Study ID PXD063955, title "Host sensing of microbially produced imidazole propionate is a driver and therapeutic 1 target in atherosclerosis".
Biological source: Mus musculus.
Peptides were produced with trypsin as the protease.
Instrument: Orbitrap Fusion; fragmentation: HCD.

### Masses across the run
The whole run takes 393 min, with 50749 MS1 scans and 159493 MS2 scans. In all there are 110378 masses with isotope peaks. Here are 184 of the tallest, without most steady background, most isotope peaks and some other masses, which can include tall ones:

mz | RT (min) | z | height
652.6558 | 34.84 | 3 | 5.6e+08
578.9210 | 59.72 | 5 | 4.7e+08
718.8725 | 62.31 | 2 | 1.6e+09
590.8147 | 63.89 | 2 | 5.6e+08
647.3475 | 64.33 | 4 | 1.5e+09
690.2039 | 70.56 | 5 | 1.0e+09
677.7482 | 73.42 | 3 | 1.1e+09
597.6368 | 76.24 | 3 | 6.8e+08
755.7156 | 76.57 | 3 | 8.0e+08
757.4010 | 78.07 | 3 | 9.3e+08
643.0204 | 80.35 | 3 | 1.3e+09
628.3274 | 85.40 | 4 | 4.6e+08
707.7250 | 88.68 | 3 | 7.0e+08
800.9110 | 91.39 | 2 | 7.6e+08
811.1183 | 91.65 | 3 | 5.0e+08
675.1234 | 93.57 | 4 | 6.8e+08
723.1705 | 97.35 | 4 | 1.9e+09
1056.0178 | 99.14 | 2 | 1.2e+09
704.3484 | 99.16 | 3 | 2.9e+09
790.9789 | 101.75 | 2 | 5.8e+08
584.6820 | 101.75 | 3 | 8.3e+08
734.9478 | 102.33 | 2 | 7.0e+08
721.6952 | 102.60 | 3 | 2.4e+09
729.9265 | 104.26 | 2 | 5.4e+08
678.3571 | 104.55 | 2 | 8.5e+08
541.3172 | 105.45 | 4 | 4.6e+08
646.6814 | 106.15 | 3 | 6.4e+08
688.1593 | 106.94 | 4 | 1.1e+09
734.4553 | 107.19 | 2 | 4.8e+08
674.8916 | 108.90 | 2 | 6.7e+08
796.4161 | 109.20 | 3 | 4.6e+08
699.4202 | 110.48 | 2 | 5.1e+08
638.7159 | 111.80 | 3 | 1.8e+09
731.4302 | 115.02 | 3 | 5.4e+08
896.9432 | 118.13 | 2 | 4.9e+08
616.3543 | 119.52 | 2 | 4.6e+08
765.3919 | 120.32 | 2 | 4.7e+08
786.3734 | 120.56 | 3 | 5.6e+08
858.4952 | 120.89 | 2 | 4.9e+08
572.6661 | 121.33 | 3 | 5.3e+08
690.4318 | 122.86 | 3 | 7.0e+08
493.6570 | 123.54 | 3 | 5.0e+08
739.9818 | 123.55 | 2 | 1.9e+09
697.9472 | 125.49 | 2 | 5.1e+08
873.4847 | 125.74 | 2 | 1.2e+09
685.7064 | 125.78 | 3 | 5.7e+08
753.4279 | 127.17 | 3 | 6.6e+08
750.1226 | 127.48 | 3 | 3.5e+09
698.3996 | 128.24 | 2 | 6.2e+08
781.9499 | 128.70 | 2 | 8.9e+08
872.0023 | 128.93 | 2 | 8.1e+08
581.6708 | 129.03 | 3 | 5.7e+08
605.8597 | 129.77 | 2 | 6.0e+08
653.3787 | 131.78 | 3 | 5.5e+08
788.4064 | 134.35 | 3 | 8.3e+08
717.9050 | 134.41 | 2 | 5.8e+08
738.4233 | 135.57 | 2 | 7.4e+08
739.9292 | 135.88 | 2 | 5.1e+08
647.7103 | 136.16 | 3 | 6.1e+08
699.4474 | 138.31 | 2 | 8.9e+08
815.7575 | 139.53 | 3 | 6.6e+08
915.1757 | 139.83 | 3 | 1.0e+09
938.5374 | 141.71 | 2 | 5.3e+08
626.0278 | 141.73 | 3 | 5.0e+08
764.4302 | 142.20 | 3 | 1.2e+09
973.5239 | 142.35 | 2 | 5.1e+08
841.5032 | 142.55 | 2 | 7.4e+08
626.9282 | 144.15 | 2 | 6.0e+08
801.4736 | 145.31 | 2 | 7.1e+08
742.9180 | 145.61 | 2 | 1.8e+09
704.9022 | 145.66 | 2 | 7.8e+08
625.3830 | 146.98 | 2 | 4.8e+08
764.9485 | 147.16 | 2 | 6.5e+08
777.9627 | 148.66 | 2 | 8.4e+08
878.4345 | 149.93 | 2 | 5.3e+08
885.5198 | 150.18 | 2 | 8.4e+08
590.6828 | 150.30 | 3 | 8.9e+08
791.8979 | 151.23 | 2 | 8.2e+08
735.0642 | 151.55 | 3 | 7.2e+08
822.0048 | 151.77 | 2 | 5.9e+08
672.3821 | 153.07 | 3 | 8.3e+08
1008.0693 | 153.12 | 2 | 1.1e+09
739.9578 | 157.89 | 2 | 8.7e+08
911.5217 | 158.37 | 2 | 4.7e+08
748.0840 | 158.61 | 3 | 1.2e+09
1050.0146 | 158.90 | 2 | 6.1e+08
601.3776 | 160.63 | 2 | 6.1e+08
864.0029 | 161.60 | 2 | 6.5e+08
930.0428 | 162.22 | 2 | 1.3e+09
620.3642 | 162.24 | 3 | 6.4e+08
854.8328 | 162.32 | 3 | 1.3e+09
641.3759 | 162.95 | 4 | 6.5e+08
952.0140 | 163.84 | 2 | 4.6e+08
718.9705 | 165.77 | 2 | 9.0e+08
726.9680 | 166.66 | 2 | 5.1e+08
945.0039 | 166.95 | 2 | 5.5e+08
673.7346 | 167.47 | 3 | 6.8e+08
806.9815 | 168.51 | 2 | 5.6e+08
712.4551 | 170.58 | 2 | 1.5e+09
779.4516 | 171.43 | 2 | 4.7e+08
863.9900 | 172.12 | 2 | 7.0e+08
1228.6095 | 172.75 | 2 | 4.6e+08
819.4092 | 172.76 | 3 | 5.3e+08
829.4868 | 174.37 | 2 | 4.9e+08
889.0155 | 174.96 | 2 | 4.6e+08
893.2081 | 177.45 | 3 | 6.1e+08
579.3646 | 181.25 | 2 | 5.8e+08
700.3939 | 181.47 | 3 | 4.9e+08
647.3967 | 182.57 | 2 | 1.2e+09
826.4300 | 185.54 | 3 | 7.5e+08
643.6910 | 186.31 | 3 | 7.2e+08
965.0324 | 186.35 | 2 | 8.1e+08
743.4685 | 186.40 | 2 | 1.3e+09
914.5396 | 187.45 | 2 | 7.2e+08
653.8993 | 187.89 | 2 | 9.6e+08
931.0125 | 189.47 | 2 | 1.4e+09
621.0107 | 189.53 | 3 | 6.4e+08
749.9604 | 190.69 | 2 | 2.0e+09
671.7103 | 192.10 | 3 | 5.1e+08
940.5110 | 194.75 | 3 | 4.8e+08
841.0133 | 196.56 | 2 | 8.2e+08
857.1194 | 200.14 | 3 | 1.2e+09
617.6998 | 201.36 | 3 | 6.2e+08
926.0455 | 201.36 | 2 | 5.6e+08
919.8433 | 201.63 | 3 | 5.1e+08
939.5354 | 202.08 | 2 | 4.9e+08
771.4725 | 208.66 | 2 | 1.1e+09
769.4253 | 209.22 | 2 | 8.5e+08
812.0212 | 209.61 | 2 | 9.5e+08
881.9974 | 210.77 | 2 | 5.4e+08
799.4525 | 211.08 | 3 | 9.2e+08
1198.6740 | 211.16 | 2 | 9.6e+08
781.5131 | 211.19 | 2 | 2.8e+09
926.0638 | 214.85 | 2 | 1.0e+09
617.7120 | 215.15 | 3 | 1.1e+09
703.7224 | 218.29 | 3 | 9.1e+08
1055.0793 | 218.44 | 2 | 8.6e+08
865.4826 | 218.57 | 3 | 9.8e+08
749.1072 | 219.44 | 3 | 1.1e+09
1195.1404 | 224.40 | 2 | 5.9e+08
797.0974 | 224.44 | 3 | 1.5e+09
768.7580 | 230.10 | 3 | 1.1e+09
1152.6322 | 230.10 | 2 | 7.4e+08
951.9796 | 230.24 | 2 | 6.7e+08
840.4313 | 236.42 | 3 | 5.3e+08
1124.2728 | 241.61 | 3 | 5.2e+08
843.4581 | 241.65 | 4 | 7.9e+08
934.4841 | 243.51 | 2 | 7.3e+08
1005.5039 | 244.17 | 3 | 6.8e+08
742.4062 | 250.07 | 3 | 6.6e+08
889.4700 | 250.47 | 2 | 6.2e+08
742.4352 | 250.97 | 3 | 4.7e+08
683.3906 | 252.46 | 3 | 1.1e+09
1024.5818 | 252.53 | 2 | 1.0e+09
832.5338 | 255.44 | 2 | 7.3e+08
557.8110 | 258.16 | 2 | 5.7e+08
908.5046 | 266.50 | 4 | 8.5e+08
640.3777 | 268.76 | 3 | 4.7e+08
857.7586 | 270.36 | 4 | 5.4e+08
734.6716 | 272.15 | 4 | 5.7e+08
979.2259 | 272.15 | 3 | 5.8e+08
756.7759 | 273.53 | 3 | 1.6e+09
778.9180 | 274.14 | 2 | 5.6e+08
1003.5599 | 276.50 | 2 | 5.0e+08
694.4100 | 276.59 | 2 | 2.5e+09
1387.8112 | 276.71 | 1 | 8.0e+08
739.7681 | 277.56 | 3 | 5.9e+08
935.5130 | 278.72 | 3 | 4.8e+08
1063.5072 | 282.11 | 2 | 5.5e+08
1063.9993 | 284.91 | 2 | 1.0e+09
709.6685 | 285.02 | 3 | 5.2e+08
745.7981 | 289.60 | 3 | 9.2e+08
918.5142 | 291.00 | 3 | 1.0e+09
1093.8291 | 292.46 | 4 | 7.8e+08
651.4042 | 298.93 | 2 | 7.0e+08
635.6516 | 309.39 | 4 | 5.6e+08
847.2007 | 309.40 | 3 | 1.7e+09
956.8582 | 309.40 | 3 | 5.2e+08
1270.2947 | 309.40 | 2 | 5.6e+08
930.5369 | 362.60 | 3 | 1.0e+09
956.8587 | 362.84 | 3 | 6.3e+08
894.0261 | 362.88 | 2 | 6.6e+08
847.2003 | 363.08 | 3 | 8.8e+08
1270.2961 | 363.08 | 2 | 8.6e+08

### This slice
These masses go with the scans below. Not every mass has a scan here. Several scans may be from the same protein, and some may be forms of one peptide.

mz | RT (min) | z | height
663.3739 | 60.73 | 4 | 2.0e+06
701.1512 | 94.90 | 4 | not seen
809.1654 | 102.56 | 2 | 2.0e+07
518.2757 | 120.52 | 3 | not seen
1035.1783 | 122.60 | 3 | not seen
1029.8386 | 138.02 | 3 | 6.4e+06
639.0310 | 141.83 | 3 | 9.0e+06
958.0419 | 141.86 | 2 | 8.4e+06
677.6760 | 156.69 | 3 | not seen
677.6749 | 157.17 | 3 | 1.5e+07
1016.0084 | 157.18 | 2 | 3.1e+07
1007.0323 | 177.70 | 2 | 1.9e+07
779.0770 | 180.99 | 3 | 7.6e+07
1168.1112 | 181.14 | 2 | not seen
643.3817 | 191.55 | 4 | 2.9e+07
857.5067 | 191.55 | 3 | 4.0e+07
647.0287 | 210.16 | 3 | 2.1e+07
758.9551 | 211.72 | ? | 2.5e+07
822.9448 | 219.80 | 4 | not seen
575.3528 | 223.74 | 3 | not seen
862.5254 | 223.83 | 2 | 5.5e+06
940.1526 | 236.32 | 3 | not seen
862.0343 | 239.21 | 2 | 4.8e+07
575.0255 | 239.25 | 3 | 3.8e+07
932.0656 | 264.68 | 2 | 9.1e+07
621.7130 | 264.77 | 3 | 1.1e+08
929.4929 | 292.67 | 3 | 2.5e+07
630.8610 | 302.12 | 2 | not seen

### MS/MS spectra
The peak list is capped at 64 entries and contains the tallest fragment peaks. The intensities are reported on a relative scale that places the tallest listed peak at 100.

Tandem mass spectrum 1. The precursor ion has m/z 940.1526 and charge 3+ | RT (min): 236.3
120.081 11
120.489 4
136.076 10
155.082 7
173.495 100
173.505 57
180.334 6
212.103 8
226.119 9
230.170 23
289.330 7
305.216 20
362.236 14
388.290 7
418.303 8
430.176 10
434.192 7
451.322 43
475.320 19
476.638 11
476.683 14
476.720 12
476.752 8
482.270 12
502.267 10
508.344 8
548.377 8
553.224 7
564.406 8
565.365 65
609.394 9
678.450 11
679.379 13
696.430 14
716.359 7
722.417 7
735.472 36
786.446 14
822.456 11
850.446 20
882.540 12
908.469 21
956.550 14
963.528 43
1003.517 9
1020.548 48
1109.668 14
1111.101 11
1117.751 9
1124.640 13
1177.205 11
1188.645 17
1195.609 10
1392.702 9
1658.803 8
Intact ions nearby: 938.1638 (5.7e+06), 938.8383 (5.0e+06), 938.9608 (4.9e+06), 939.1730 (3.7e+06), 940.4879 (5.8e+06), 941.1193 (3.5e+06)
Ion assignments:
mz,ion
120.081,immonium F
155.082,GP internal
226.119,GPA internal
305.216,tag ion
362.236,b(1)+
430.176,PAGM(ox)G internal
451.322,y(1)+
475.320,b(2)+
565.365,y(2)+
678.450,y(3)+
679.379,b(4)+
735.472,y(4)+
786.446,b(6)-CH4SO+
850.446,b(6)+
882.540,y(5)+
956.550,b(8)-CH4SO+
963.528,b(7)+
1003.517,b(8)-NH3+
1020.548,b(8)+
1109.668,y(8)+
1124.640,b(10)-CH4SO+
1188.645,b(10)+
1392.702,b(12)+
What it could be:
* (tmtpro)-GIGM(ox)GNLGPAGM(ox)GMEGIGFGINK(tmtpro) (80%)
* (tmtpro)-GIGM(ox)GNLGPAGMGM(ox)EGIGFGINK(tmtpro) (15%)
The doubt is over which residue is modified.
From: Heterogeneous nuclear ribonucleoprotein M (Hnrnpm, Q9D0E1)

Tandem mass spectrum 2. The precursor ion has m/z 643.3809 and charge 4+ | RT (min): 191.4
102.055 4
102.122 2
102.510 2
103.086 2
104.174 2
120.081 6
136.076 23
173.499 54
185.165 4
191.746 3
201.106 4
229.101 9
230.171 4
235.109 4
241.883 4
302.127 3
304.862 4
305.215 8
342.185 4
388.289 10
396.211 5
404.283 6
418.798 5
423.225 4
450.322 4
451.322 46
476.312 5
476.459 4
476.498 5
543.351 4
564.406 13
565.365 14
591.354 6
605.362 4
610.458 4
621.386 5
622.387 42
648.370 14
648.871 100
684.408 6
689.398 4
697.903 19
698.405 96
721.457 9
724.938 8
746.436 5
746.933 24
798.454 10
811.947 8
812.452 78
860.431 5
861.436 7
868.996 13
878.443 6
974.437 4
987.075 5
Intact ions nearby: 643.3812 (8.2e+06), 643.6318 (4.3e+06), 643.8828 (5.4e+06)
Ion assignments:
mz,ion
102.055,immonium E
201.106,PM-CO internal
229.101,PM internal
305.215,tag ion
342.185,PMI internal
404.283,b(1)+
418.798,b(2)++
451.322,y(1)+
476.312,b(3)++
565.365,y(2)+
591.354,b(5)++
605.362,y(3)-NH3+
622.387,y(3)+
648.871,b(6)++
689.398,b(7)-H2O++
698.405,b(7)++
721.457,y(4)+
746.933,b(8)++
812.452,b(9)++
868.996,b(10)++
What it could be:
* (tmtpro)-VK(tmtpro)DTEDVPMILVGNK(tmtpro) (99%)
From: Ras-related protein Rap-1A (Rap1a, P62835)

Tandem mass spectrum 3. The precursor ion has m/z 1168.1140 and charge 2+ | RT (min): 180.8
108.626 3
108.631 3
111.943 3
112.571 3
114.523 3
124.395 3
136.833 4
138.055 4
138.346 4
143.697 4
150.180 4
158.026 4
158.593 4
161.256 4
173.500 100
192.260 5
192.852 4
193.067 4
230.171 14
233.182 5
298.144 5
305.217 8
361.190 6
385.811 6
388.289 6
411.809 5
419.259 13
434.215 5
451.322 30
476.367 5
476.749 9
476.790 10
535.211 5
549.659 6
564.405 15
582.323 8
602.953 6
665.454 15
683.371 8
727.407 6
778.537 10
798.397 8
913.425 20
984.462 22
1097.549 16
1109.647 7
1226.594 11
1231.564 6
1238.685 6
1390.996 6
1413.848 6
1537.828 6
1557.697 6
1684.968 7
Ion assignments:
mz,ion
305.217,tag ion
419.259,b(1)+
451.322,y(1)+
564.405,y(2)+
582.323,b(2)+
665.454,y(3)+
683.371,b(3)+
778.537,y(4)+
798.397,b(4)+
913.425,b(5)+
984.462,b(6)+
1097.549,b(7)+
1109.647,y(7)+
1226.594,b(8)+
1238.685,y(8)+
1537.828,y(11)+
1557.697,b(11)+
What it could be:
* (tmtpro)-NYTDDAIETDDLTIK(tmtpro) (99%)
From: Proteasome subunit alpha type-7 (Psma7, Q9Z2U0)

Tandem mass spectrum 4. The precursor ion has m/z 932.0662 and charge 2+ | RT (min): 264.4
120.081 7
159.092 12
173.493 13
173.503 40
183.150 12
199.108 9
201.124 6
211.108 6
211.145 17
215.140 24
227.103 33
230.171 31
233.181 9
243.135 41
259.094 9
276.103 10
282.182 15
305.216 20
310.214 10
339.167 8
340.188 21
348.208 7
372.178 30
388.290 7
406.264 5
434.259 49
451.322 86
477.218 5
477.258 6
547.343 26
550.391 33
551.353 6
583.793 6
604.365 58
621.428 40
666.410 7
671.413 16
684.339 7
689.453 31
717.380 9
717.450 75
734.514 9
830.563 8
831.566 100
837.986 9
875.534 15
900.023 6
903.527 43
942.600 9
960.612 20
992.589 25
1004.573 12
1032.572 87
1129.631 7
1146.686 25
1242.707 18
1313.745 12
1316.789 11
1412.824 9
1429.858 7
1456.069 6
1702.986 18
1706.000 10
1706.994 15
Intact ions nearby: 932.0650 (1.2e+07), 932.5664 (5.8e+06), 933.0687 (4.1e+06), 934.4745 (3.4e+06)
Ion assignments:
mz,ion
159.092,immonium W
183.150,PL-CO internal
199.108,EP-CO internal
211.145,PL internal
227.103,EP internal
282.182,PLA internal
305.216,tag ion
340.188,EPL internal
406.264,a(1)+
434.259,b(1)+
451.322,y(1)+
547.343,b(2)+
550.391,y(2)+
604.365,b(3)+
621.428,y(3)+
689.453,a(4)+
717.450,b(4)+
734.514,y(4)+
831.566,y(5)+
875.534,a(5)+
903.527,b(5)+
942.600,y(6)-H2O+
960.612,y(6)+
1004.573,a(6)+
1032.572,b(6)+
1129.631,b(7)+
1146.686,y(7)+
1242.707,b(8)+
1313.745,b(9)+
1316.789,y(9)+
1412.824,b(10)+
What it could be:
* (tmtpro)-ELGIWEPLAVK(tmtpro) (99%)
From: T-complex protein 1 subunit gamma (Cct3, P80318)

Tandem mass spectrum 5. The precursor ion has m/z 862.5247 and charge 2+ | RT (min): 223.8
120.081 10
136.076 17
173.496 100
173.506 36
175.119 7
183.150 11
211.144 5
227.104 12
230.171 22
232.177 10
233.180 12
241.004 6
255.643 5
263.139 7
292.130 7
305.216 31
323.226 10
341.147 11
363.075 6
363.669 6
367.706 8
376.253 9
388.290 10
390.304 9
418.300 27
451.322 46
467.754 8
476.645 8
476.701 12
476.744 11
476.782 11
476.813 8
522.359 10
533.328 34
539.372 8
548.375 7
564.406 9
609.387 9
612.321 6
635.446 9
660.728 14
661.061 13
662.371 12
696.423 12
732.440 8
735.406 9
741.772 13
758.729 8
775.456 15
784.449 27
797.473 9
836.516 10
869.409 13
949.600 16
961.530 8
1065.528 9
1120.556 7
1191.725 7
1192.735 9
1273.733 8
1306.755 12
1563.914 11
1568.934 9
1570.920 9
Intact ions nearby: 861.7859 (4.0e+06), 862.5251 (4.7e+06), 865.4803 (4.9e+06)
Ion assignments:
mz,ion
305.216,tag ion
390.304,a(1)+
418.300,b(1)+
451.322,y(1)+
533.328,b(2)+
564.406,y(2)+
635.446,y(3)+
662.371,b(3)+
775.456,b(4)+
836.516,y(5)+
949.600,y(6)+
1191.725,y(8)+
1192.735,y(8)+ isotope
1273.733,b(9)+
1306.755,y(9)+
What it could be:
* (tmtpro)-IN(deam)EILSNALK(tmtpro) (99%)
From: Heterogeneous nuclear ribonucleoprotein M (Hnrnpm, Q9D0E1)

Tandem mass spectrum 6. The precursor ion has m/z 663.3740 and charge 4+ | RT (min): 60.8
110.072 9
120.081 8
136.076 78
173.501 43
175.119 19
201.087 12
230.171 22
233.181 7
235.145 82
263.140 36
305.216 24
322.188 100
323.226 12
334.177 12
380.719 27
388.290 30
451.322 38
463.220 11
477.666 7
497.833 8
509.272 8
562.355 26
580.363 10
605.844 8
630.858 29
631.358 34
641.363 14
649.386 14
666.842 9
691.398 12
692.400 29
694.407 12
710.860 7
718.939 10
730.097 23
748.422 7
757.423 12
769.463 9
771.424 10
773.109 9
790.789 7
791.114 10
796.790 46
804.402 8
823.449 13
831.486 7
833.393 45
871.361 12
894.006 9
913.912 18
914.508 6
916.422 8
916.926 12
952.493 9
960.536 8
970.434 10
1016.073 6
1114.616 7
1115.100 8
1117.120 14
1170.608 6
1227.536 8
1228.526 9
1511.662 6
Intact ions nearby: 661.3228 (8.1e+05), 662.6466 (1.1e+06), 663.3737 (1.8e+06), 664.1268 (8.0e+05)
Ion assignments:
mz,ion
136.076,immonium Y
201.087,AE internal
235.145,a(2)+
263.140,b(2)+
305.216,tag ion
334.177,b(3)+
451.322,y(1)+
463.220,b(4)+
562.355,y(2)-H2O+
580.363,y(2)+
649.386,y(8)+++
691.398,EK(tmtpro)E internal
692.400,y(9)+++
694.407,y(3)+
730.097,y(10)+++
748.422,y(7)-H2O++
757.423,y(7)++
773.109,y(11)+++
796.790,y(12)+++
823.449,y(4)+
952.493,y(5)+
What it could be:
* YVAEIEK(tmtpro)EK(tmtpro)EENEK(tmtpro) (99%)
From: Proteasome subunit alpha type-7 (Psma7, Q9Z2U0)

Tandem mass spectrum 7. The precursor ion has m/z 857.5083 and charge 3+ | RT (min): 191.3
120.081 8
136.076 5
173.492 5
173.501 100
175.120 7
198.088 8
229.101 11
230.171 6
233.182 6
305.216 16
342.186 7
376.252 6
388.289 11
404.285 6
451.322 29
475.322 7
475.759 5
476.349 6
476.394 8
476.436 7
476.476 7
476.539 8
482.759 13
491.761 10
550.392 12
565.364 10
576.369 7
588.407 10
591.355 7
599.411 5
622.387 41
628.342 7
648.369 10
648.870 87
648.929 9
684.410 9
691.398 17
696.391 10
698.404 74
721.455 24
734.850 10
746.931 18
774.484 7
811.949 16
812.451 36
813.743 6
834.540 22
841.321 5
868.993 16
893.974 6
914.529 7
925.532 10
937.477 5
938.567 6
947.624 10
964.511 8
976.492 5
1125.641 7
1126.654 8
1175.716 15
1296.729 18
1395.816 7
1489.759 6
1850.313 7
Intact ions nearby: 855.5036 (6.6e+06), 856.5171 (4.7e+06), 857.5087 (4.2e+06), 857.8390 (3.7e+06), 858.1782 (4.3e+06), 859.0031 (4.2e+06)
Same neutral mass as scan 2, at another charge and at about the same time. The peaks in common include scan 2's b(7)++, b(8)++, b(9)++, b(10)++, y(1)+, y(2)+, y(3)+ and y(4)+.
Ion assignments:
mz,ion
229.101,PM internal
305.216,tag ion
342.186,PMI internal
404.285,b(1)+
451.322,y(1)+
565.364,y(2)+
591.355,b(5)++
622.387,y(3)+
648.870,b(6)++
698.404,b(7)++
721.455,y(4)+
746.931,b(8)++
812.451,b(9)++
834.540,y(5)+
868.993,b(10)++
925.532,b(11)++
947.624,y(6)+
1175.716,y(8)+
1296.729,b(6)+
What it could be:
* (tmtpro)-VK(tmtpro)DTEDVPMILVGNK(tmtpro) (99%)
From: Ras-related protein Rap-1A (Rap1a, P62835)

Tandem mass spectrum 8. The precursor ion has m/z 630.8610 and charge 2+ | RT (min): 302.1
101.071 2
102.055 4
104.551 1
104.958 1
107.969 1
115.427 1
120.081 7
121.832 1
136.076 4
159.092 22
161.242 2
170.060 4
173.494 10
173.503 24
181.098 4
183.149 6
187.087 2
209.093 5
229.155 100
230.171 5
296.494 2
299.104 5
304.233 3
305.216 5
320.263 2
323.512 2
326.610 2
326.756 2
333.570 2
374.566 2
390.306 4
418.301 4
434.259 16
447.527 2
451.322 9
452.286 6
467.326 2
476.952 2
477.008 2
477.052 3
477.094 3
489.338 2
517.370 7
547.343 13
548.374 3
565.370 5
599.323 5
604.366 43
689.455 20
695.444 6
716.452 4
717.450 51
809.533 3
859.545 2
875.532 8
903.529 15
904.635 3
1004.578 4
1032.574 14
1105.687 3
Compared with scan 4, this peptide measures about 602.41 Da lighter. The peaks in common include that scan's b(1)+, b(2)+, b(3)+, b(4)+, b(5)+ and b(6)+. Moved by the same mass: scan 4's y(5)+ to 229.155 (y(2)+ here).
Ion assignments:
mz,ion
102.055,immonium E
159.092,immonium W
229.155,y(2)+
305.216,tag ion
434.259,b(1)+
547.343,b(2)+
604.366,b(3)+
689.455,a(4)+
717.450,b(4)+
875.532,a(5)+
903.529,b(5)+
1004.578,a(6)+
1032.574,b(6)+
What it could be:
* (tmtpro)-ELGIWEPL (95%)
From: T-complex protein 1 subunit gamma (Cct3, P80318)

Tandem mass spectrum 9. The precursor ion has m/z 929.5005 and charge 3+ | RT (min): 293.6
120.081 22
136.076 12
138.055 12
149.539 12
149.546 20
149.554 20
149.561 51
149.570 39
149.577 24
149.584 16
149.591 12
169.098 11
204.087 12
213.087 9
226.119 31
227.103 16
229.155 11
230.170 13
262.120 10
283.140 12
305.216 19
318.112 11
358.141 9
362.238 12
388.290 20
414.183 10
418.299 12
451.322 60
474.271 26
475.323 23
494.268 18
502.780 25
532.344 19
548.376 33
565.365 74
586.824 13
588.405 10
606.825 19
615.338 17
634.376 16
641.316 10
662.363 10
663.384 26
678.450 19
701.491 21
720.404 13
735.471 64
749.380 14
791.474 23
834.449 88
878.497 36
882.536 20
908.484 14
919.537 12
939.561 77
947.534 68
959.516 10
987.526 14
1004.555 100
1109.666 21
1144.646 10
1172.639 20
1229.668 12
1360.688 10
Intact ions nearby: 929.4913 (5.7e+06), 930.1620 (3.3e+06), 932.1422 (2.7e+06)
Ion assignments:
mz,ion
120.081,immonium F
169.098,PA internal
226.119,GPA internal
262.120,GFG internal
283.140,GPAG internal
305.216,tag ion
318.112,GME internal
362.238,b(1)+
414.183,PAGMG internal
451.322,y(1)+
475.323,b(2)+
532.344,b(3)+
565.365,y(2)+
663.384,b(4)+
678.450,y(3)+
720.404,b(5)+
735.471,y(4)+
834.449,b(6)+
882.536,y(5)+
919.537,a(7)+
939.561,y(6)+
947.534,b(7)+
987.526,b(8)-NH3+
1004.555,b(8)+
1109.666,y(8)+
1144.646,a(10)+
1172.639,b(10)+
1229.668,b(11)+
What it could be:
* (tmtpro)-GIGMGNLGPAGMGMEGIGFGINK(tmtpro) (90%)
From: Heterogeneous nuclear ribonucleoprotein M (Hnrnpm, Q9D0E1)

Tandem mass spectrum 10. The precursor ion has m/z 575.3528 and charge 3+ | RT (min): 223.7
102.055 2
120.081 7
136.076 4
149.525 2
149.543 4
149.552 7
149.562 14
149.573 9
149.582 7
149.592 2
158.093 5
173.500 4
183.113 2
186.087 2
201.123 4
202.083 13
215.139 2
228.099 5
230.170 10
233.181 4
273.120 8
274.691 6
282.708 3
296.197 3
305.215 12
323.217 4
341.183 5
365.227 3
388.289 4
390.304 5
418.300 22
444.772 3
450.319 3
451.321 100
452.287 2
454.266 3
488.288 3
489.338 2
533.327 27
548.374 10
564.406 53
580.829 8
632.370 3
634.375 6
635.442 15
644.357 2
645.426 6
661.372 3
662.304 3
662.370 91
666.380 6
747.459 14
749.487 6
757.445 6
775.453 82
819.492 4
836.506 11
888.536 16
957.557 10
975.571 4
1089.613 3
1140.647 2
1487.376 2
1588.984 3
Same neutral mass as scan 5, in a different charge state and at about the same time. Recurring here: scan 5's b(1)+, b(2)+, b(3)+, b(4)+, y(1)+, y(2)+ and y(3)+.
Ion assignments:
mz,ion
102.055,immonium E
158.093,NA-CO internal
183.113,LS-H2O internal
186.087,NA internal
201.123,LS internal
202.083,SN internal
273.120,SNA internal
282.708,y(2)++
305.215,tag ion
390.304,a(1)+
418.300,b(1)+
451.321,y(1)+
533.327,b(2)+
564.406,y(2)+
634.375,a(3)+
635.442,y(3)+
644.357,b(3)-H2O+
662.370,b(3)+
747.459,a(4)+
749.487,y(4)+
757.445,b(4)-H2O+
775.453,b(4)+
819.492,y(5)-NH3+
888.536,b(5)+
957.557,b(6)-H2O+
975.571,b(6)+
1089.613,b(7)+
What it could be:
* (tmtpro)-IN(deam)EILSNALK(tmtpro) (99%)
From: Heterogeneous nuclear ribonucleoprotein M (Hnrnpm, Q9D0E1)

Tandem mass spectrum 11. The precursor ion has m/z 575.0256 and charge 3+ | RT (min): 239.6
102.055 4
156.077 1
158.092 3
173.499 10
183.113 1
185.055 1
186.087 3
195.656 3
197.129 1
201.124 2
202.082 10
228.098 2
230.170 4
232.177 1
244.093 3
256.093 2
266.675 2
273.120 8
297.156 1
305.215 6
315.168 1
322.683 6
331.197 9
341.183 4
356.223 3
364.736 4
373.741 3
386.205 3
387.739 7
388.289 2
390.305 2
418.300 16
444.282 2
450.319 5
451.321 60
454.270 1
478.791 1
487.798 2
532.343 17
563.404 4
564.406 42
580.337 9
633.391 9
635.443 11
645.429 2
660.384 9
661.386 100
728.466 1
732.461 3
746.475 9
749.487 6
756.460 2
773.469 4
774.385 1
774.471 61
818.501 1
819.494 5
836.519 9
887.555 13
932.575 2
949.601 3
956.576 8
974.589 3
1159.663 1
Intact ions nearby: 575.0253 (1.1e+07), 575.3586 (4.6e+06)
Against scan 5, the neutral mass is about 0.98 Da lighter. The peaks in common include that scan's b(1)+, y(1)+, y(2)+, y(3)+, y(5)+ and y(6)+. Shifted by that mass: that scan's b(2)+ to 532.343, b(3)+ to 661.386, b(4)+ to 774.471.
Ion assignments:
mz,ion
102.055,immonium E
158.092,NA-CO internal
183.113,LS-H2O internal
186.087,NA internal
201.124,LS internal
202.082,SN internal
244.093,NE internal
273.120,SNA internal
297.156,LSN-H2O internal
305.215,tag ion
315.168,LSN internal
386.205,LSNA internal
390.305,a(1)+
418.300,b(1)+
451.321,y(1)+
532.343,b(2)+
564.406,y(2)+
633.391,a(3)+
635.443,y(3)+
661.386,b(3)+
732.461,y(4)-NH3+
746.475,a(4)+
749.487,y(4)+
756.460,b(4)-H2O+
774.471,b(4)+
818.501,y(5)-H2O+
819.494,y(5)-NH3+
836.519,y(5)+
887.555,b(5)+
932.575,y(6)-NH3+
949.601,y(6)+
956.576,b(6)-H2O+
974.589,b(6)+
1159.663,b(8)+
What it could be:
* (tmtpro)-INEILSNALK(tmtpro) (99%)
From: Heterogeneous nuclear ribonucleoprotein M (Hnrnpm, Q9D0E1)

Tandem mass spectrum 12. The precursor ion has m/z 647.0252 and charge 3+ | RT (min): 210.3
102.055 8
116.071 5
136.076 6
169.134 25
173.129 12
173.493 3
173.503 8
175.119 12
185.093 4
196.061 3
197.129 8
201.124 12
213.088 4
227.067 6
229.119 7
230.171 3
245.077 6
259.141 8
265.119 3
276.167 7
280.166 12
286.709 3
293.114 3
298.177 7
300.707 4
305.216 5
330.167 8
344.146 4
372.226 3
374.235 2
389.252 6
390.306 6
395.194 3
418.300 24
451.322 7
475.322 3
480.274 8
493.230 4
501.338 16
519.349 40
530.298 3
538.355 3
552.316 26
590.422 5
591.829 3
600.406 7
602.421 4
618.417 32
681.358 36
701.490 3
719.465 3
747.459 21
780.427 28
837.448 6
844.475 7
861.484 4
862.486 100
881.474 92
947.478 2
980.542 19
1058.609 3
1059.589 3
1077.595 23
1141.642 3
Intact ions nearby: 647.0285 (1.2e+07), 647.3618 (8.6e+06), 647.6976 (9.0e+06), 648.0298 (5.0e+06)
Ion assignments:
mz,ion
102.055,immonium E
136.076,immonium Y
169.134,PV-CO internal
173.129,TV-CO internal
175.119,y(1)+
185.093,DP-CO internal
197.129,PV internal
201.124,TV internal
213.088,DP internal
227.067,ED-H2O internal
229.119,VE internal
245.077,ED internal
259.141,y(2)-NH3+
265.119,EY-CO internal
276.167,y(2)+
280.166,PVT-H2O internal
293.114,EY internal
298.177,PVT internal
305.216,tag ion
330.167,TVE internal
344.146,VED internal
372.226,y(3)-NH3+
389.252,y(3)+
390.306,a(1)+
418.300,b(1)+
493.230,TVEY internal
501.338,b(2)-H2O+
519.349,b(2)+
530.298,y(9)-H2O++
552.316,y(4)+
590.422,a(3)+
600.406,b(3)-H2O+
618.417,b(3)+
681.358,y(5)+
719.465,a(4)+
747.459,b(4)+
780.427,y(6)+
844.475,b(5)-H2O+
862.486,b(5)+
881.474,y(7)+
980.542,y(8)+
1058.609,b(7)+
1059.589,y(9)-H2O+
1077.595,y(9)+
1141.642,b(8)-H2O+
What it could be:
* (tmtpro)-LTVEDPVTVEYITR (90%)
From: Proteasome subunit alpha type-7 (Psma7, Q9Z2U0) (or a close relative)

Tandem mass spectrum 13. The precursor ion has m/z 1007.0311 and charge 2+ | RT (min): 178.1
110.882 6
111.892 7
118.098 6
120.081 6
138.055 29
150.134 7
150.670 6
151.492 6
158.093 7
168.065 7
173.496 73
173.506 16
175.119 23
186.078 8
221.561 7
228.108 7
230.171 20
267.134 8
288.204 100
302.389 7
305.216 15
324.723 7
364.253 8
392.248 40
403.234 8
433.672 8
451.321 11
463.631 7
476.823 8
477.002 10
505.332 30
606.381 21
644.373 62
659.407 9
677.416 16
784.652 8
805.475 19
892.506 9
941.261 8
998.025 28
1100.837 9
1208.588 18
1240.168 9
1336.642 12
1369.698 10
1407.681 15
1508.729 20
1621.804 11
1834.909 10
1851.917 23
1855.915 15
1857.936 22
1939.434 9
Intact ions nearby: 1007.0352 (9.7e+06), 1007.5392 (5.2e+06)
Ion assignments:
mz,ion
120.081,immonium F
158.093,y(1)-NH3+
175.119,y(1)+
288.204,y(2)+
305.216,tag ion
364.253,a(1)+
392.248,b(1)+
403.234,y(3)+
505.332,b(2)+
606.381,b(3)+
644.373,y(5)+
659.407,b(4)-H2O+
677.416,b(4)+
805.475,b(5)+
892.506,b(6)+
998.025,prec-H2O++
1208.588,y(10)+
1336.642,y(11)+
1369.698,b(10)+
1407.681,y(12)+
1508.729,y(13)+
1621.804,y(14)+
What it could be:
* (tmtpro)-SITAQSTFNDLQDLR (99%)
From: Ras-related protein Rap-1A (Rap1a, P62835) (or a close relative)

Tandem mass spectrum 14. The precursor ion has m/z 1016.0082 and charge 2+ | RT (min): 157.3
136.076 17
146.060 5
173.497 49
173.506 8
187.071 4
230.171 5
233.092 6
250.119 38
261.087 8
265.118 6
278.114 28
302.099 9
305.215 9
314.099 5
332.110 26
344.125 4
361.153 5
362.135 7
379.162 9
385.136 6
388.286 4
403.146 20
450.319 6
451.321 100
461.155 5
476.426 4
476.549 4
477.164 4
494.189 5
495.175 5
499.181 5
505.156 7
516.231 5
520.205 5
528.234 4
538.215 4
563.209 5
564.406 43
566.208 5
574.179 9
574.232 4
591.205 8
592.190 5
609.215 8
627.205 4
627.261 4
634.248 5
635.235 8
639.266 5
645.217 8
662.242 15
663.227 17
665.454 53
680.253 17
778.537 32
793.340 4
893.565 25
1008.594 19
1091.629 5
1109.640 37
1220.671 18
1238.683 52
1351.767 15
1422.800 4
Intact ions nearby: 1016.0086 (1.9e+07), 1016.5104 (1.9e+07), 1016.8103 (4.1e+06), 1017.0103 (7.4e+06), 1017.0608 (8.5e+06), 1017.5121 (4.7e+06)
Compared with scan 3, the neutral mass is about 304.21 Da lighter. Shared peaks include that scan's y(1)+, y(2)+, y(3)+, y(4)+, y(7)+ and y(8)+. Moved by the same mass: that scan's b(2)+ to 278.114, b(3)+ to 379.162, b(4)+ to 494.189, b(5)+ to 609.215, b(6)+ to 680.253.
Ion assignments:
mz,ion
136.076,immonium Y
187.071,DA internal
250.119,a(2)+
261.087,b(2)-NH3+
265.118,YT internal
278.114,b(2)+
302.099,DDA internal
305.215,tag ion
314.099,TDD-H2O internal
332.110,TDD internal
361.153,b(3)-H2O+
362.135,b(3)-NH3+
379.162,b(3)+
403.146,TDDA internal
451.321,y(1)+
461.155,ETDD internal
477.164,b(4)-NH3+
494.189,b(4)+
495.175,YTDD internal
564.406,y(2)+
591.205,b(5)-H2O+
592.190,b(5)-NH3+
609.215,b(5)+
662.242,b(6)-H2O+
663.227,b(6)-NH3+
665.454,y(3)+
680.253,b(6)+
778.537,y(4)+
793.340,b(7)+
893.565,y(5)+
1008.594,y(6)+
1091.629,y(7)-H2O+
1109.640,y(7)+
1220.671,y(8)-H2O+
1238.683,y(8)+
1351.767,y(9)+
1422.800,y(10)+
What it could be:
* NYTDDAIETDDLTIK(tmtpro) (99%)
From: Proteasome subunit alpha type-7 (Psma7, Q9Z2U0)

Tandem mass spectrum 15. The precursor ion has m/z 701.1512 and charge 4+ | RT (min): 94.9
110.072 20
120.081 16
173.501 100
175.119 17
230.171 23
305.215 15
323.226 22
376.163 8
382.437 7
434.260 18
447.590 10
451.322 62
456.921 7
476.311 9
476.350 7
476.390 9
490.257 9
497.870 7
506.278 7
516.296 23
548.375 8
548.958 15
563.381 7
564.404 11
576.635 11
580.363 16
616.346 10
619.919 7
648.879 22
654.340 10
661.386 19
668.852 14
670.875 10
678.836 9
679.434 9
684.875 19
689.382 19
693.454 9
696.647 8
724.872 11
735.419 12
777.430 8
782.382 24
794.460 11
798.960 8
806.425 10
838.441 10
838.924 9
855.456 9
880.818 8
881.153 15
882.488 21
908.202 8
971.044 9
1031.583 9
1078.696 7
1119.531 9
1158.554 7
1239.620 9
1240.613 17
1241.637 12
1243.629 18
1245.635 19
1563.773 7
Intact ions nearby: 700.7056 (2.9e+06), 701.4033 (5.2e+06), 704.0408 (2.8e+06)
Ion assignments:
mz,ion
305.215,tag ion
451.322,y(1)+
516.296,b(7)++
563.381,y(4)++
580.363,y(2)+
619.919,y(5)++
693.454,y(3)+
696.647,prec-H2O++++
724.872,b(11)++
782.382,b(12)++
838.924,b(13)++
1031.583,b(7)+
1563.773,b(12)+
What it could be:
* (tmtpro)-RGGEVLDSSQDDIK(tmtpro)LEK(tmtpro) (90%)
From: ATP-dependent clpX-like chaperone, mitochondrial (Clpx, Q9JHS4)

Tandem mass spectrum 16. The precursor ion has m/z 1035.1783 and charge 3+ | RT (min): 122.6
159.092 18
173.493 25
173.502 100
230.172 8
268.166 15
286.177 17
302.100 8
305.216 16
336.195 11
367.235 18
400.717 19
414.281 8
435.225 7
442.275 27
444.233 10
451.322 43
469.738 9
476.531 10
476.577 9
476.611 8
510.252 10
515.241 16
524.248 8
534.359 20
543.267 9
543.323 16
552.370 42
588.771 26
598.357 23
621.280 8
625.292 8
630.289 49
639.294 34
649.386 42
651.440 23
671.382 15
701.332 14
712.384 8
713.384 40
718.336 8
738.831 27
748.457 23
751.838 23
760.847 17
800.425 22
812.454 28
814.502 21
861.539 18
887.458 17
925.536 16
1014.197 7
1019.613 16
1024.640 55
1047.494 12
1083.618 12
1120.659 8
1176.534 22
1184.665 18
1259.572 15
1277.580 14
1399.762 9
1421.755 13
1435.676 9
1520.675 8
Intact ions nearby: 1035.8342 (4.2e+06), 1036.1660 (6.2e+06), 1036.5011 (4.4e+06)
Ion assignments:
mz,ion
159.092,immonium W
305.216,tag ion
336.195,b(3)++
400.717,b(4)++
414.281,a(1)+
435.225,b(5)-H2O++
442.275,b(1)+
444.233,b(5)++
451.322,y(1)+
515.241,b(6)-H2O++
524.248,b(6)++
534.359,y(2)-CH4SO+
543.323,b(2)+
588.771,b(7)++
598.357,y(2)+
630.289,b(8)-H2O++
639.294,b(8)++
649.386,y(3)-CH4SO+
671.382,b(3)+
713.384,y(3)+
748.457,y(4)-CH4SO+
751.838,b(10)-H2O++
760.847,b(10)++
800.425,b(4)+
812.454,y(4)+
861.539,y(5)-CH4SO+
887.458,b(5)+
925.536,y(5)+
1019.613,y(7)-CH4SO+
1047.494,b(6)+
1083.618,y(7)+
1120.659,y(8)-CH4SO+
1176.534,b(7)+
1184.665,y(8)+
1259.572,b(8)-H2O+
1277.580,b(8)+
1520.675,b(10)+
What it could be:
* (tmtpro)-HTQESC(cam)ETWGVNGETGTLVDM(ox)K(tmtpro) (90%)
From: T-complex protein 1 subunit gamma (Cct3, P80318)

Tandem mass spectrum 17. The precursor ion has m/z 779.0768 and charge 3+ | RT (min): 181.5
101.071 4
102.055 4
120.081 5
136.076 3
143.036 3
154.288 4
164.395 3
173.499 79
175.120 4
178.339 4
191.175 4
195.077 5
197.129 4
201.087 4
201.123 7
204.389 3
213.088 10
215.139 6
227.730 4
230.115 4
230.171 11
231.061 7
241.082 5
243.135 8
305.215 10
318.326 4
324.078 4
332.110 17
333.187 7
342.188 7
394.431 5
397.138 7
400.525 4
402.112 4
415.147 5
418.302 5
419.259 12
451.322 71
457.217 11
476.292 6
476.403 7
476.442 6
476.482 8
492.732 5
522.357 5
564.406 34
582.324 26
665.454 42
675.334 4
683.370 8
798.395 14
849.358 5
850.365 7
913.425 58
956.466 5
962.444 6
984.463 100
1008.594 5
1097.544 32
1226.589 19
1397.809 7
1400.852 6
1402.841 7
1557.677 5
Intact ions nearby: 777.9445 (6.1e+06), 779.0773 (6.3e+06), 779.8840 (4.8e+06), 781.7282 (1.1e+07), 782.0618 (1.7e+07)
Same neutral mass as scan 3, in a different charge state. Recurring here: that scan's b(4)+, b(5)+, b(6)+, b(7)+, b(8)+, y(1)+, y(2)+ and y(3)+.
Ion assignments:
mz,ion
102.055,immonium E
136.076,immonium Y
197.129,LT-H2O internal
215.139,LT internal
231.061,DD internal
243.135,IE internal
305.215,tag ion
332.110,TDD internal
419.259,b(1)+
451.322,y(1)+
564.406,y(2)+
582.324,b(2)+
665.454,y(3)+
683.370,b(3)+
798.395,b(4)+
913.425,b(5)+
956.466,a(6)+
984.463,b(6)+
1008.594,y(6)+
1097.544,b(7)+
1226.589,b(8)+
What it could be:
* (tmtpro)-NYTDDAIETDDLTIK(tmtpro) (99%)
From: Proteasome subunit alpha type-7 (Psma7, Q9Z2U0)

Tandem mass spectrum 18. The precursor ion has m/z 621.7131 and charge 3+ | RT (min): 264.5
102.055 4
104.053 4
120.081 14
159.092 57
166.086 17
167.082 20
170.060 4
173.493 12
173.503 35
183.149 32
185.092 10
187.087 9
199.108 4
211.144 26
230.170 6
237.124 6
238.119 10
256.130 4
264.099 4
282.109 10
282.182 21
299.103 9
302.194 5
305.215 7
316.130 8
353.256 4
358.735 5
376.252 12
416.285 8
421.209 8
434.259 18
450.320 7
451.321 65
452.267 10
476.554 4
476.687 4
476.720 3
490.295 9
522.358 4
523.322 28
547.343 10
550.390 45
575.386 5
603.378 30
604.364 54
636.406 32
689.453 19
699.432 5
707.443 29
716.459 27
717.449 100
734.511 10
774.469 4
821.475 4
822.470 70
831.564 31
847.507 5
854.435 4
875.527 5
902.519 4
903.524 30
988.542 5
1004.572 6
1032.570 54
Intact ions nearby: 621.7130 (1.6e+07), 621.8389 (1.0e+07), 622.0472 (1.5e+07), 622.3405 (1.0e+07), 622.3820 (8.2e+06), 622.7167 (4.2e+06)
The same neutral mass as scan 4, at another charge and at about the same time. Recurring here: that scan's b(3)+, b(4)+, b(5)+, b(6)+, y(1)+, y(2)+, y(4)+ and y(5)+.
Ion assignments:
mz,ion
102.055,immonium E
159.092,immonium W
183.149,PL-CO internal
211.144,PL internal
282.182,PLA internal
305.215,tag ion
316.130,WE internal
416.285,y(5)++
434.259,b(1)+
451.321,y(1)+
547.343,b(2)+
550.390,y(2)+
604.364,b(3)+
689.453,a(4)+
699.432,b(4)-H2O+
717.449,b(4)+
734.511,y(4)+
831.564,y(5)+
875.527,a(5)+
903.524,b(5)+
1004.572,a(6)+
1032.570,b(6)+
What it could be:
* (tmtpro)-ELGIWEPLAVK(tmtpro) (99%)
From: T-complex protein 1 subunit gamma (Cct3, P80318)

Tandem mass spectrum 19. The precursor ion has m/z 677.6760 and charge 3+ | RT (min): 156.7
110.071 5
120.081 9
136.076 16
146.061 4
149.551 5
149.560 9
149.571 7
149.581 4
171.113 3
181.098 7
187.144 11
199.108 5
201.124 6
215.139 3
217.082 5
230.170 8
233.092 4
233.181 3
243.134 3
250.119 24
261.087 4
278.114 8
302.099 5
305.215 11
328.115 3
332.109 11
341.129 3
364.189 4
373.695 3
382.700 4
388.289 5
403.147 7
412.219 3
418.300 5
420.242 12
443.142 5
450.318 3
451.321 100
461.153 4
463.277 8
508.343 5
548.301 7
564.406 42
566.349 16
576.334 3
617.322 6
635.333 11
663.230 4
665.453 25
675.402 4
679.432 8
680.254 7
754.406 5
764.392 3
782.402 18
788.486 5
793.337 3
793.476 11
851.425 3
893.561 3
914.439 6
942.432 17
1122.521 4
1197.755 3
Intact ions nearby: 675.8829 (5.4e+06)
Same neutral mass as scan 14, at another charge. The peaks in common include that scan's b(2)+, b(6)+, b(7)+, y(1)+, y(2)+, y(3)+ and y(5)+.
Ion assignments:
mz,ion
136.076,immonium Y
187.144,LT-CO internal
215.139,LT internal
217.082,TD internal
243.134,IE internal
250.119,a(2)+
261.087,b(2)-NH3+
278.114,b(2)+
302.099,DDA internal
305.215,tag ion
332.109,TDD internal
403.147,TDDA internal
451.321,y(1)+
461.153,ETDD internal
564.406,y(2)+
663.230,b(6)-NH3+
665.453,y(3)+
680.254,b(6)+
793.337,b(7)+
893.561,y(5)+
What it could be:
* NYTDDAIETDDLTIK(tmtpro) (99%)
From: Proteasome subunit alpha type-7 (Psma7, Q9Z2U0)

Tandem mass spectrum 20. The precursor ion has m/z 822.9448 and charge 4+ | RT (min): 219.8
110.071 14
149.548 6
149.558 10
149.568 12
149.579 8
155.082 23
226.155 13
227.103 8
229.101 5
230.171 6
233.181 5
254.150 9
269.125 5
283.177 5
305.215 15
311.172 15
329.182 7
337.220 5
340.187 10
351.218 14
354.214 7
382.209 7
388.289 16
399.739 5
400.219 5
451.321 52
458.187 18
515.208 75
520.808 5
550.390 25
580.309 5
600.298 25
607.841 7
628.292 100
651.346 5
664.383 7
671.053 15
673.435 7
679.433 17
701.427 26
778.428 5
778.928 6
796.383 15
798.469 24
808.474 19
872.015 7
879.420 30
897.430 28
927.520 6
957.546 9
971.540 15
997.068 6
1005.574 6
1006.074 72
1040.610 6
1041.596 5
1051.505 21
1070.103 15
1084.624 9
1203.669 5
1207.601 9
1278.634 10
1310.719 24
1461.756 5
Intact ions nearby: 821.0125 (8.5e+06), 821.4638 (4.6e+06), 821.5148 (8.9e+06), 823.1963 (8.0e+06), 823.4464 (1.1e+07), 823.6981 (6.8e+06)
Ion assignments:
mz,ion
110.071,immonium H
155.082,PG internal
227.103,PE internal
254.150,PGV internal
269.125,PGN internal
305.215,tag ion
311.172,PGVG internal
340.187,PEL internal
382.209,PGVGA internal
451.321,y(1)+
458.187,b(3)+
515.208,b(4)+
550.390,y(2)+
600.298,a(5)+
628.292,b(5)+
671.053,y(12)+++
679.433,y(3)+
701.427,PGNK(tmtpro) internal
796.383,b(7)+
808.474,y(4)+
872.015,y(9)++
879.420,b(8)-H2O+
897.430,b(8)+
927.520,PGNK(tmtpro)PE internal
957.546,y(11)++
971.540,y(5)+
997.068,y(12)-H2O++
1006.074,y(12)++
1041.596,y(13)++
1051.505,b(10)+
1070.103,y(14)++
1084.624,y(6)+
1207.601,b(12)+
1278.634,b(13)+
1310.719,y(8)+
What it could be:
* (ac)-MFHGIPATPGVGAPGNK(tmtpro)PELYEEVK(tmtpro) (99%)
From: Vacuolar protein sorting-associated protein 28 homolog (Vps28, Q9D1C8)

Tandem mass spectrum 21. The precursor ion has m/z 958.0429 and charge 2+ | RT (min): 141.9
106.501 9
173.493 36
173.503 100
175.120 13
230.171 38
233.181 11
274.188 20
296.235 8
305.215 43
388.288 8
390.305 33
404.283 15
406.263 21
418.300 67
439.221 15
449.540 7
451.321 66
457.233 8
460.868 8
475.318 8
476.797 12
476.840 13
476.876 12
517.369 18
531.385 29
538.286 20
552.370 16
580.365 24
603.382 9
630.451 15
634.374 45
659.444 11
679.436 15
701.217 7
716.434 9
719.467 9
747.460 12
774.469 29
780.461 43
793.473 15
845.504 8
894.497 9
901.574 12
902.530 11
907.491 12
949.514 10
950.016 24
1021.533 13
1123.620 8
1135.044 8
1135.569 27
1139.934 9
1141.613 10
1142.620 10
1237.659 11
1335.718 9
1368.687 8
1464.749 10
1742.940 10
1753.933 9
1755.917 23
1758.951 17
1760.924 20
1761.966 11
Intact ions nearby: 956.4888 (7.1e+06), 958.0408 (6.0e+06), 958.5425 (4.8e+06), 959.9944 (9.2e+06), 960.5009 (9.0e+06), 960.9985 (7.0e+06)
Ion assignments:
mz,ion
305.215,tag ion
390.305,a(1)+
418.300,b(1)+
451.321,y(1)+
531.385,b(2)+
580.365,y(2)+
659.444,b(3)+
679.436,y(3)+
774.469,b(4)+
793.473,y(4)+
845.504,b(5)+
1123.620,y(7)-H2O+
1141.613,y(7)+
1142.620,y(7)+ isotope
1335.718,b(9)+
1464.749,b(10)+
What it could be:
* (tmtpro)-LLQDANYNVEK(tmtpro) (99%)
From: ATP-dependent clpX-like chaperone, mitochondrial (Clpx, Q9JHS4)

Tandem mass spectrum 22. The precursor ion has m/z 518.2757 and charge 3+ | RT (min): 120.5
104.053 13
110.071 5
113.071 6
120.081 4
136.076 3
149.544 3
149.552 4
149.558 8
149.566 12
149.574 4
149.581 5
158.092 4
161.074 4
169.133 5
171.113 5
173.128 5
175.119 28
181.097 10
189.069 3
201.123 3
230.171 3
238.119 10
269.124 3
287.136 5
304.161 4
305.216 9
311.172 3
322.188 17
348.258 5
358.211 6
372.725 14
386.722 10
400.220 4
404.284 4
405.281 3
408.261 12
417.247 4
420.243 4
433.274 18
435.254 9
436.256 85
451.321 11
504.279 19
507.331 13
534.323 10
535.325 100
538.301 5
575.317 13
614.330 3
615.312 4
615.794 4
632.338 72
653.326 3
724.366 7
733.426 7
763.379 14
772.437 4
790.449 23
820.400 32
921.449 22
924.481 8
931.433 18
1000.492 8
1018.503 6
Ion assignments:
mz,ion
104.053,immonium M
158.092,y(1)-NH3+
161.074,GM-CO internal
173.128,SL-CO internal
175.119,y(1)+
189.069,GM internal
201.123,SL internal
287.136,y(2)-NH3+
304.161,y(2)+
305.216,tag ion
400.220,y(3)-NH3+
408.261,a(1)+
417.247,y(3)+
436.256,b(1)+
504.279,y(4)+
507.331,a(2)+
535.325,b(2)+
575.317,y(5)+
614.330,y(6)-H2O+
615.312,y(6)-NH3+
632.338,y(6)+
733.426,b(4)+
763.379,y(7)+
772.437,b(5)-H2O+
790.449,b(5)+
820.400,y(8)+
921.449,y(9)+
1000.492,y(10)-H2O+
1018.503,y(10)+
What it could be:
* (tmtpro)-MVPTGMGASLER (99%)
From: Heterogeneous nuclear ribonucleoprotein M (Hnrnpm, Q9D0E1)

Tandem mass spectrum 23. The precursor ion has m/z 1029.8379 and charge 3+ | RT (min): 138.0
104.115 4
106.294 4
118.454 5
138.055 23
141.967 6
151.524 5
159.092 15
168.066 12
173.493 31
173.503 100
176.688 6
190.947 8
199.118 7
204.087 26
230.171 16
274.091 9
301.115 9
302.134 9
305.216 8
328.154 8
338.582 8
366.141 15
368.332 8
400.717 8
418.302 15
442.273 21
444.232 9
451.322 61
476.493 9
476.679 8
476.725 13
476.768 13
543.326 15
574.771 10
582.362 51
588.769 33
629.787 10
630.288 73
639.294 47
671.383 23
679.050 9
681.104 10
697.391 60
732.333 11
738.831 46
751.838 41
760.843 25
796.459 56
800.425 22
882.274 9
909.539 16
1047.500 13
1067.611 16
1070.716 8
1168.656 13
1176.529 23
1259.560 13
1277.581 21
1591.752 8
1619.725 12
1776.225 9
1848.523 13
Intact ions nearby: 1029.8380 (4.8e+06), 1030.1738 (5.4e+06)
Compared with scan 16, this peptide measures about 16.02 Da lighter. Shared peaks include scan 16's b(4)++, b(5)++, b(7)+, b(7)++, b(8)+, b(8)++, b(10)++ and y(1)+. Shifted by that mass: scan 16's y(7)+ to 1067.611, y(8)+ to 1168.656.
Ion assignments:
mz,ion
159.092,immonium W
301.115,NGE internal
305.216,tag ion
400.717,b(4)++
442.273,b(1)+
444.232,b(5)++
451.322,y(1)+
543.326,b(2)+
582.362,y(2)+
588.769,b(7)++
630.288,b(8)-H2O++
639.294,b(8)++
671.383,b(3)+
697.391,y(3)+
732.333,b(9)++
751.838,b(10)-H2O++
760.843,b(10)++
796.459,y(4)+
800.425,b(4)+
909.539,y(5)+
1067.611,y(7)+
1168.656,y(8)+
1176.529,b(7)+
1259.560,b(8)-H2O+
1277.581,b(8)+
What it could be:
* (tmtpro)-HTQESC(cam)ETWGVNGETGTLVDMK(tmtpro) (99%)
From: T-complex protein 1 subunit gamma (Cct3, P80318)

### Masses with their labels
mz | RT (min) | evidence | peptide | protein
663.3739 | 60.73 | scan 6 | YVAEIEK(tmtpro)EK(tmtpro)EENEK(tmtpro) | Psma7
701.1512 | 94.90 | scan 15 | (tmtpro)-RGGEVLDSSQDDIK(tmtpro)LEK(tmtpro) | Clpx
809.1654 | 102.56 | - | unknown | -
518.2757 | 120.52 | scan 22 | (tmtpro)-MVPTGMGASLER | Hnrnpm
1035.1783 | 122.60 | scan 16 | (tmtpro)-HTQESC(cam)ETWGVNGETGTLVDM(ox)K(tmtpro) | Cct3
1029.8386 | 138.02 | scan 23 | (tmtpro)-HTQESC(cam)ETWGVNGETGTLVDMK(tmtpro) | Cct3
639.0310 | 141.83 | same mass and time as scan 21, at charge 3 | (tmtpro)-LLQDANYNVEK(tmtpro) | Clpx
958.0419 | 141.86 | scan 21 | (tmtpro)-LLQDANYNVEK(tmtpro) | Clpx
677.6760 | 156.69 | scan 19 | NYTDDAIETDDLTIK(tmtpro) | Psma7
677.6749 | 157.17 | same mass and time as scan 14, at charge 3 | NYTDDAIETDDLTIK(tmtpro) | Psma7
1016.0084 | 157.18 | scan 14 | NYTDDAIETDDLTIK(tmtpro) | Psma7
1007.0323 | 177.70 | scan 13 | (tmtpro)-SITAQSTFNDLQDLR | Rap1a (or a close relative)
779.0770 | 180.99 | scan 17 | (tmtpro)-NYTDDAIETDDLTIK(tmtpro) | Psma7
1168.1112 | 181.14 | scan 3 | (tmtpro)-NYTDDAIETDDLTIK(tmtpro) | Psma7
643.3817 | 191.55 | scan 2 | (tmtpro)-VK(tmtpro)DTEDVPMILVGNK(tmtpro) | Rap1a
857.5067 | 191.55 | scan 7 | (tmtpro)-VK(tmtpro)DTEDVPMILVGNK(tmtpro) | Rap1a
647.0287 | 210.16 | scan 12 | (tmtpro)-LTVEDPVTVEYITR | Psma7 (or a close relative)
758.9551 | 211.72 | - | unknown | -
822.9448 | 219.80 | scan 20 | (ac)-MFHGIPATPGVGAPGNK(tmtpro)PELYEEVK(tmtpro) | Vps28
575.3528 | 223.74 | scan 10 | (tmtpro)-IN(deam)EILSNALK(tmtpro) | Hnrnpm
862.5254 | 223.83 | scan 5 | (tmtpro)-IN(deam)EILSNALK(tmtpro) | Hnrnpm
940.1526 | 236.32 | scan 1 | (tmtpro)-GIGM(ox)GNLGPAGM(ox)GMEGIGFGINK(tmtpro) (site uncertain) | Hnrnpm
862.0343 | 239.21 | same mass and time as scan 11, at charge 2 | (tmtpro)-INEILSNALK(tmtpro) | Hnrnpm
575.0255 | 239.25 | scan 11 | (tmtpro)-INEILSNALK(tmtpro) | Hnrnpm
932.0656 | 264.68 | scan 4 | (tmtpro)-ELGIWEPLAVK(tmtpro) | Cct3
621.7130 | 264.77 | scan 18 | (tmtpro)-ELGIWEPLAVK(tmtpro) | Cct3
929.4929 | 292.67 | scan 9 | (tmtpro)-GIGMGNLGPAGMGMEGIGFGINK(tmtpro) | Hnrnpm
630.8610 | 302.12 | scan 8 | (tmtpro)-ELGIWEPL | Cct3

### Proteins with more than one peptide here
- Scans 1, 5, 9, 10, 11 and 22: 3 peptides of Heterogeneous nuclear ribonucleoprotein M (Hnrnpm, Q9D0E1). These scans cover residues 322-344, 371-380 and 531-542 of its 729 residues.
- Scans 2, 7 and 13: 2 peptides of Ras-related protein Rap-1A (Rap1a, P62835). These scans cover residues 83-97 and 103-117 of its 184 residues. 1 of the peptides could also come from a close relative.
- Scans 3, 6, 12, 14, 17 and 19: 3 peptides of Proteasome subunit alpha type-7 (Psma7, Q9Z2U0). These scans cover residues 96-109, 175-189 and 228-241 of its 248 residues. 1 of the peptides could also come from a close relative.
- Scans 4, 8, 16, 18 and 23: 3 peptides of T-complex protein 1 subunit gamma (Cct3, P80318). These scans cover residues 470-502 of its 545 residues.
- Scans 15 and 21: 2 peptides of ATP-dependent clpX-like chaperone, mitochondrial (Clpx, Q9JHS4). These scans cover residues 271-287 and 340-350 of its 634 residues.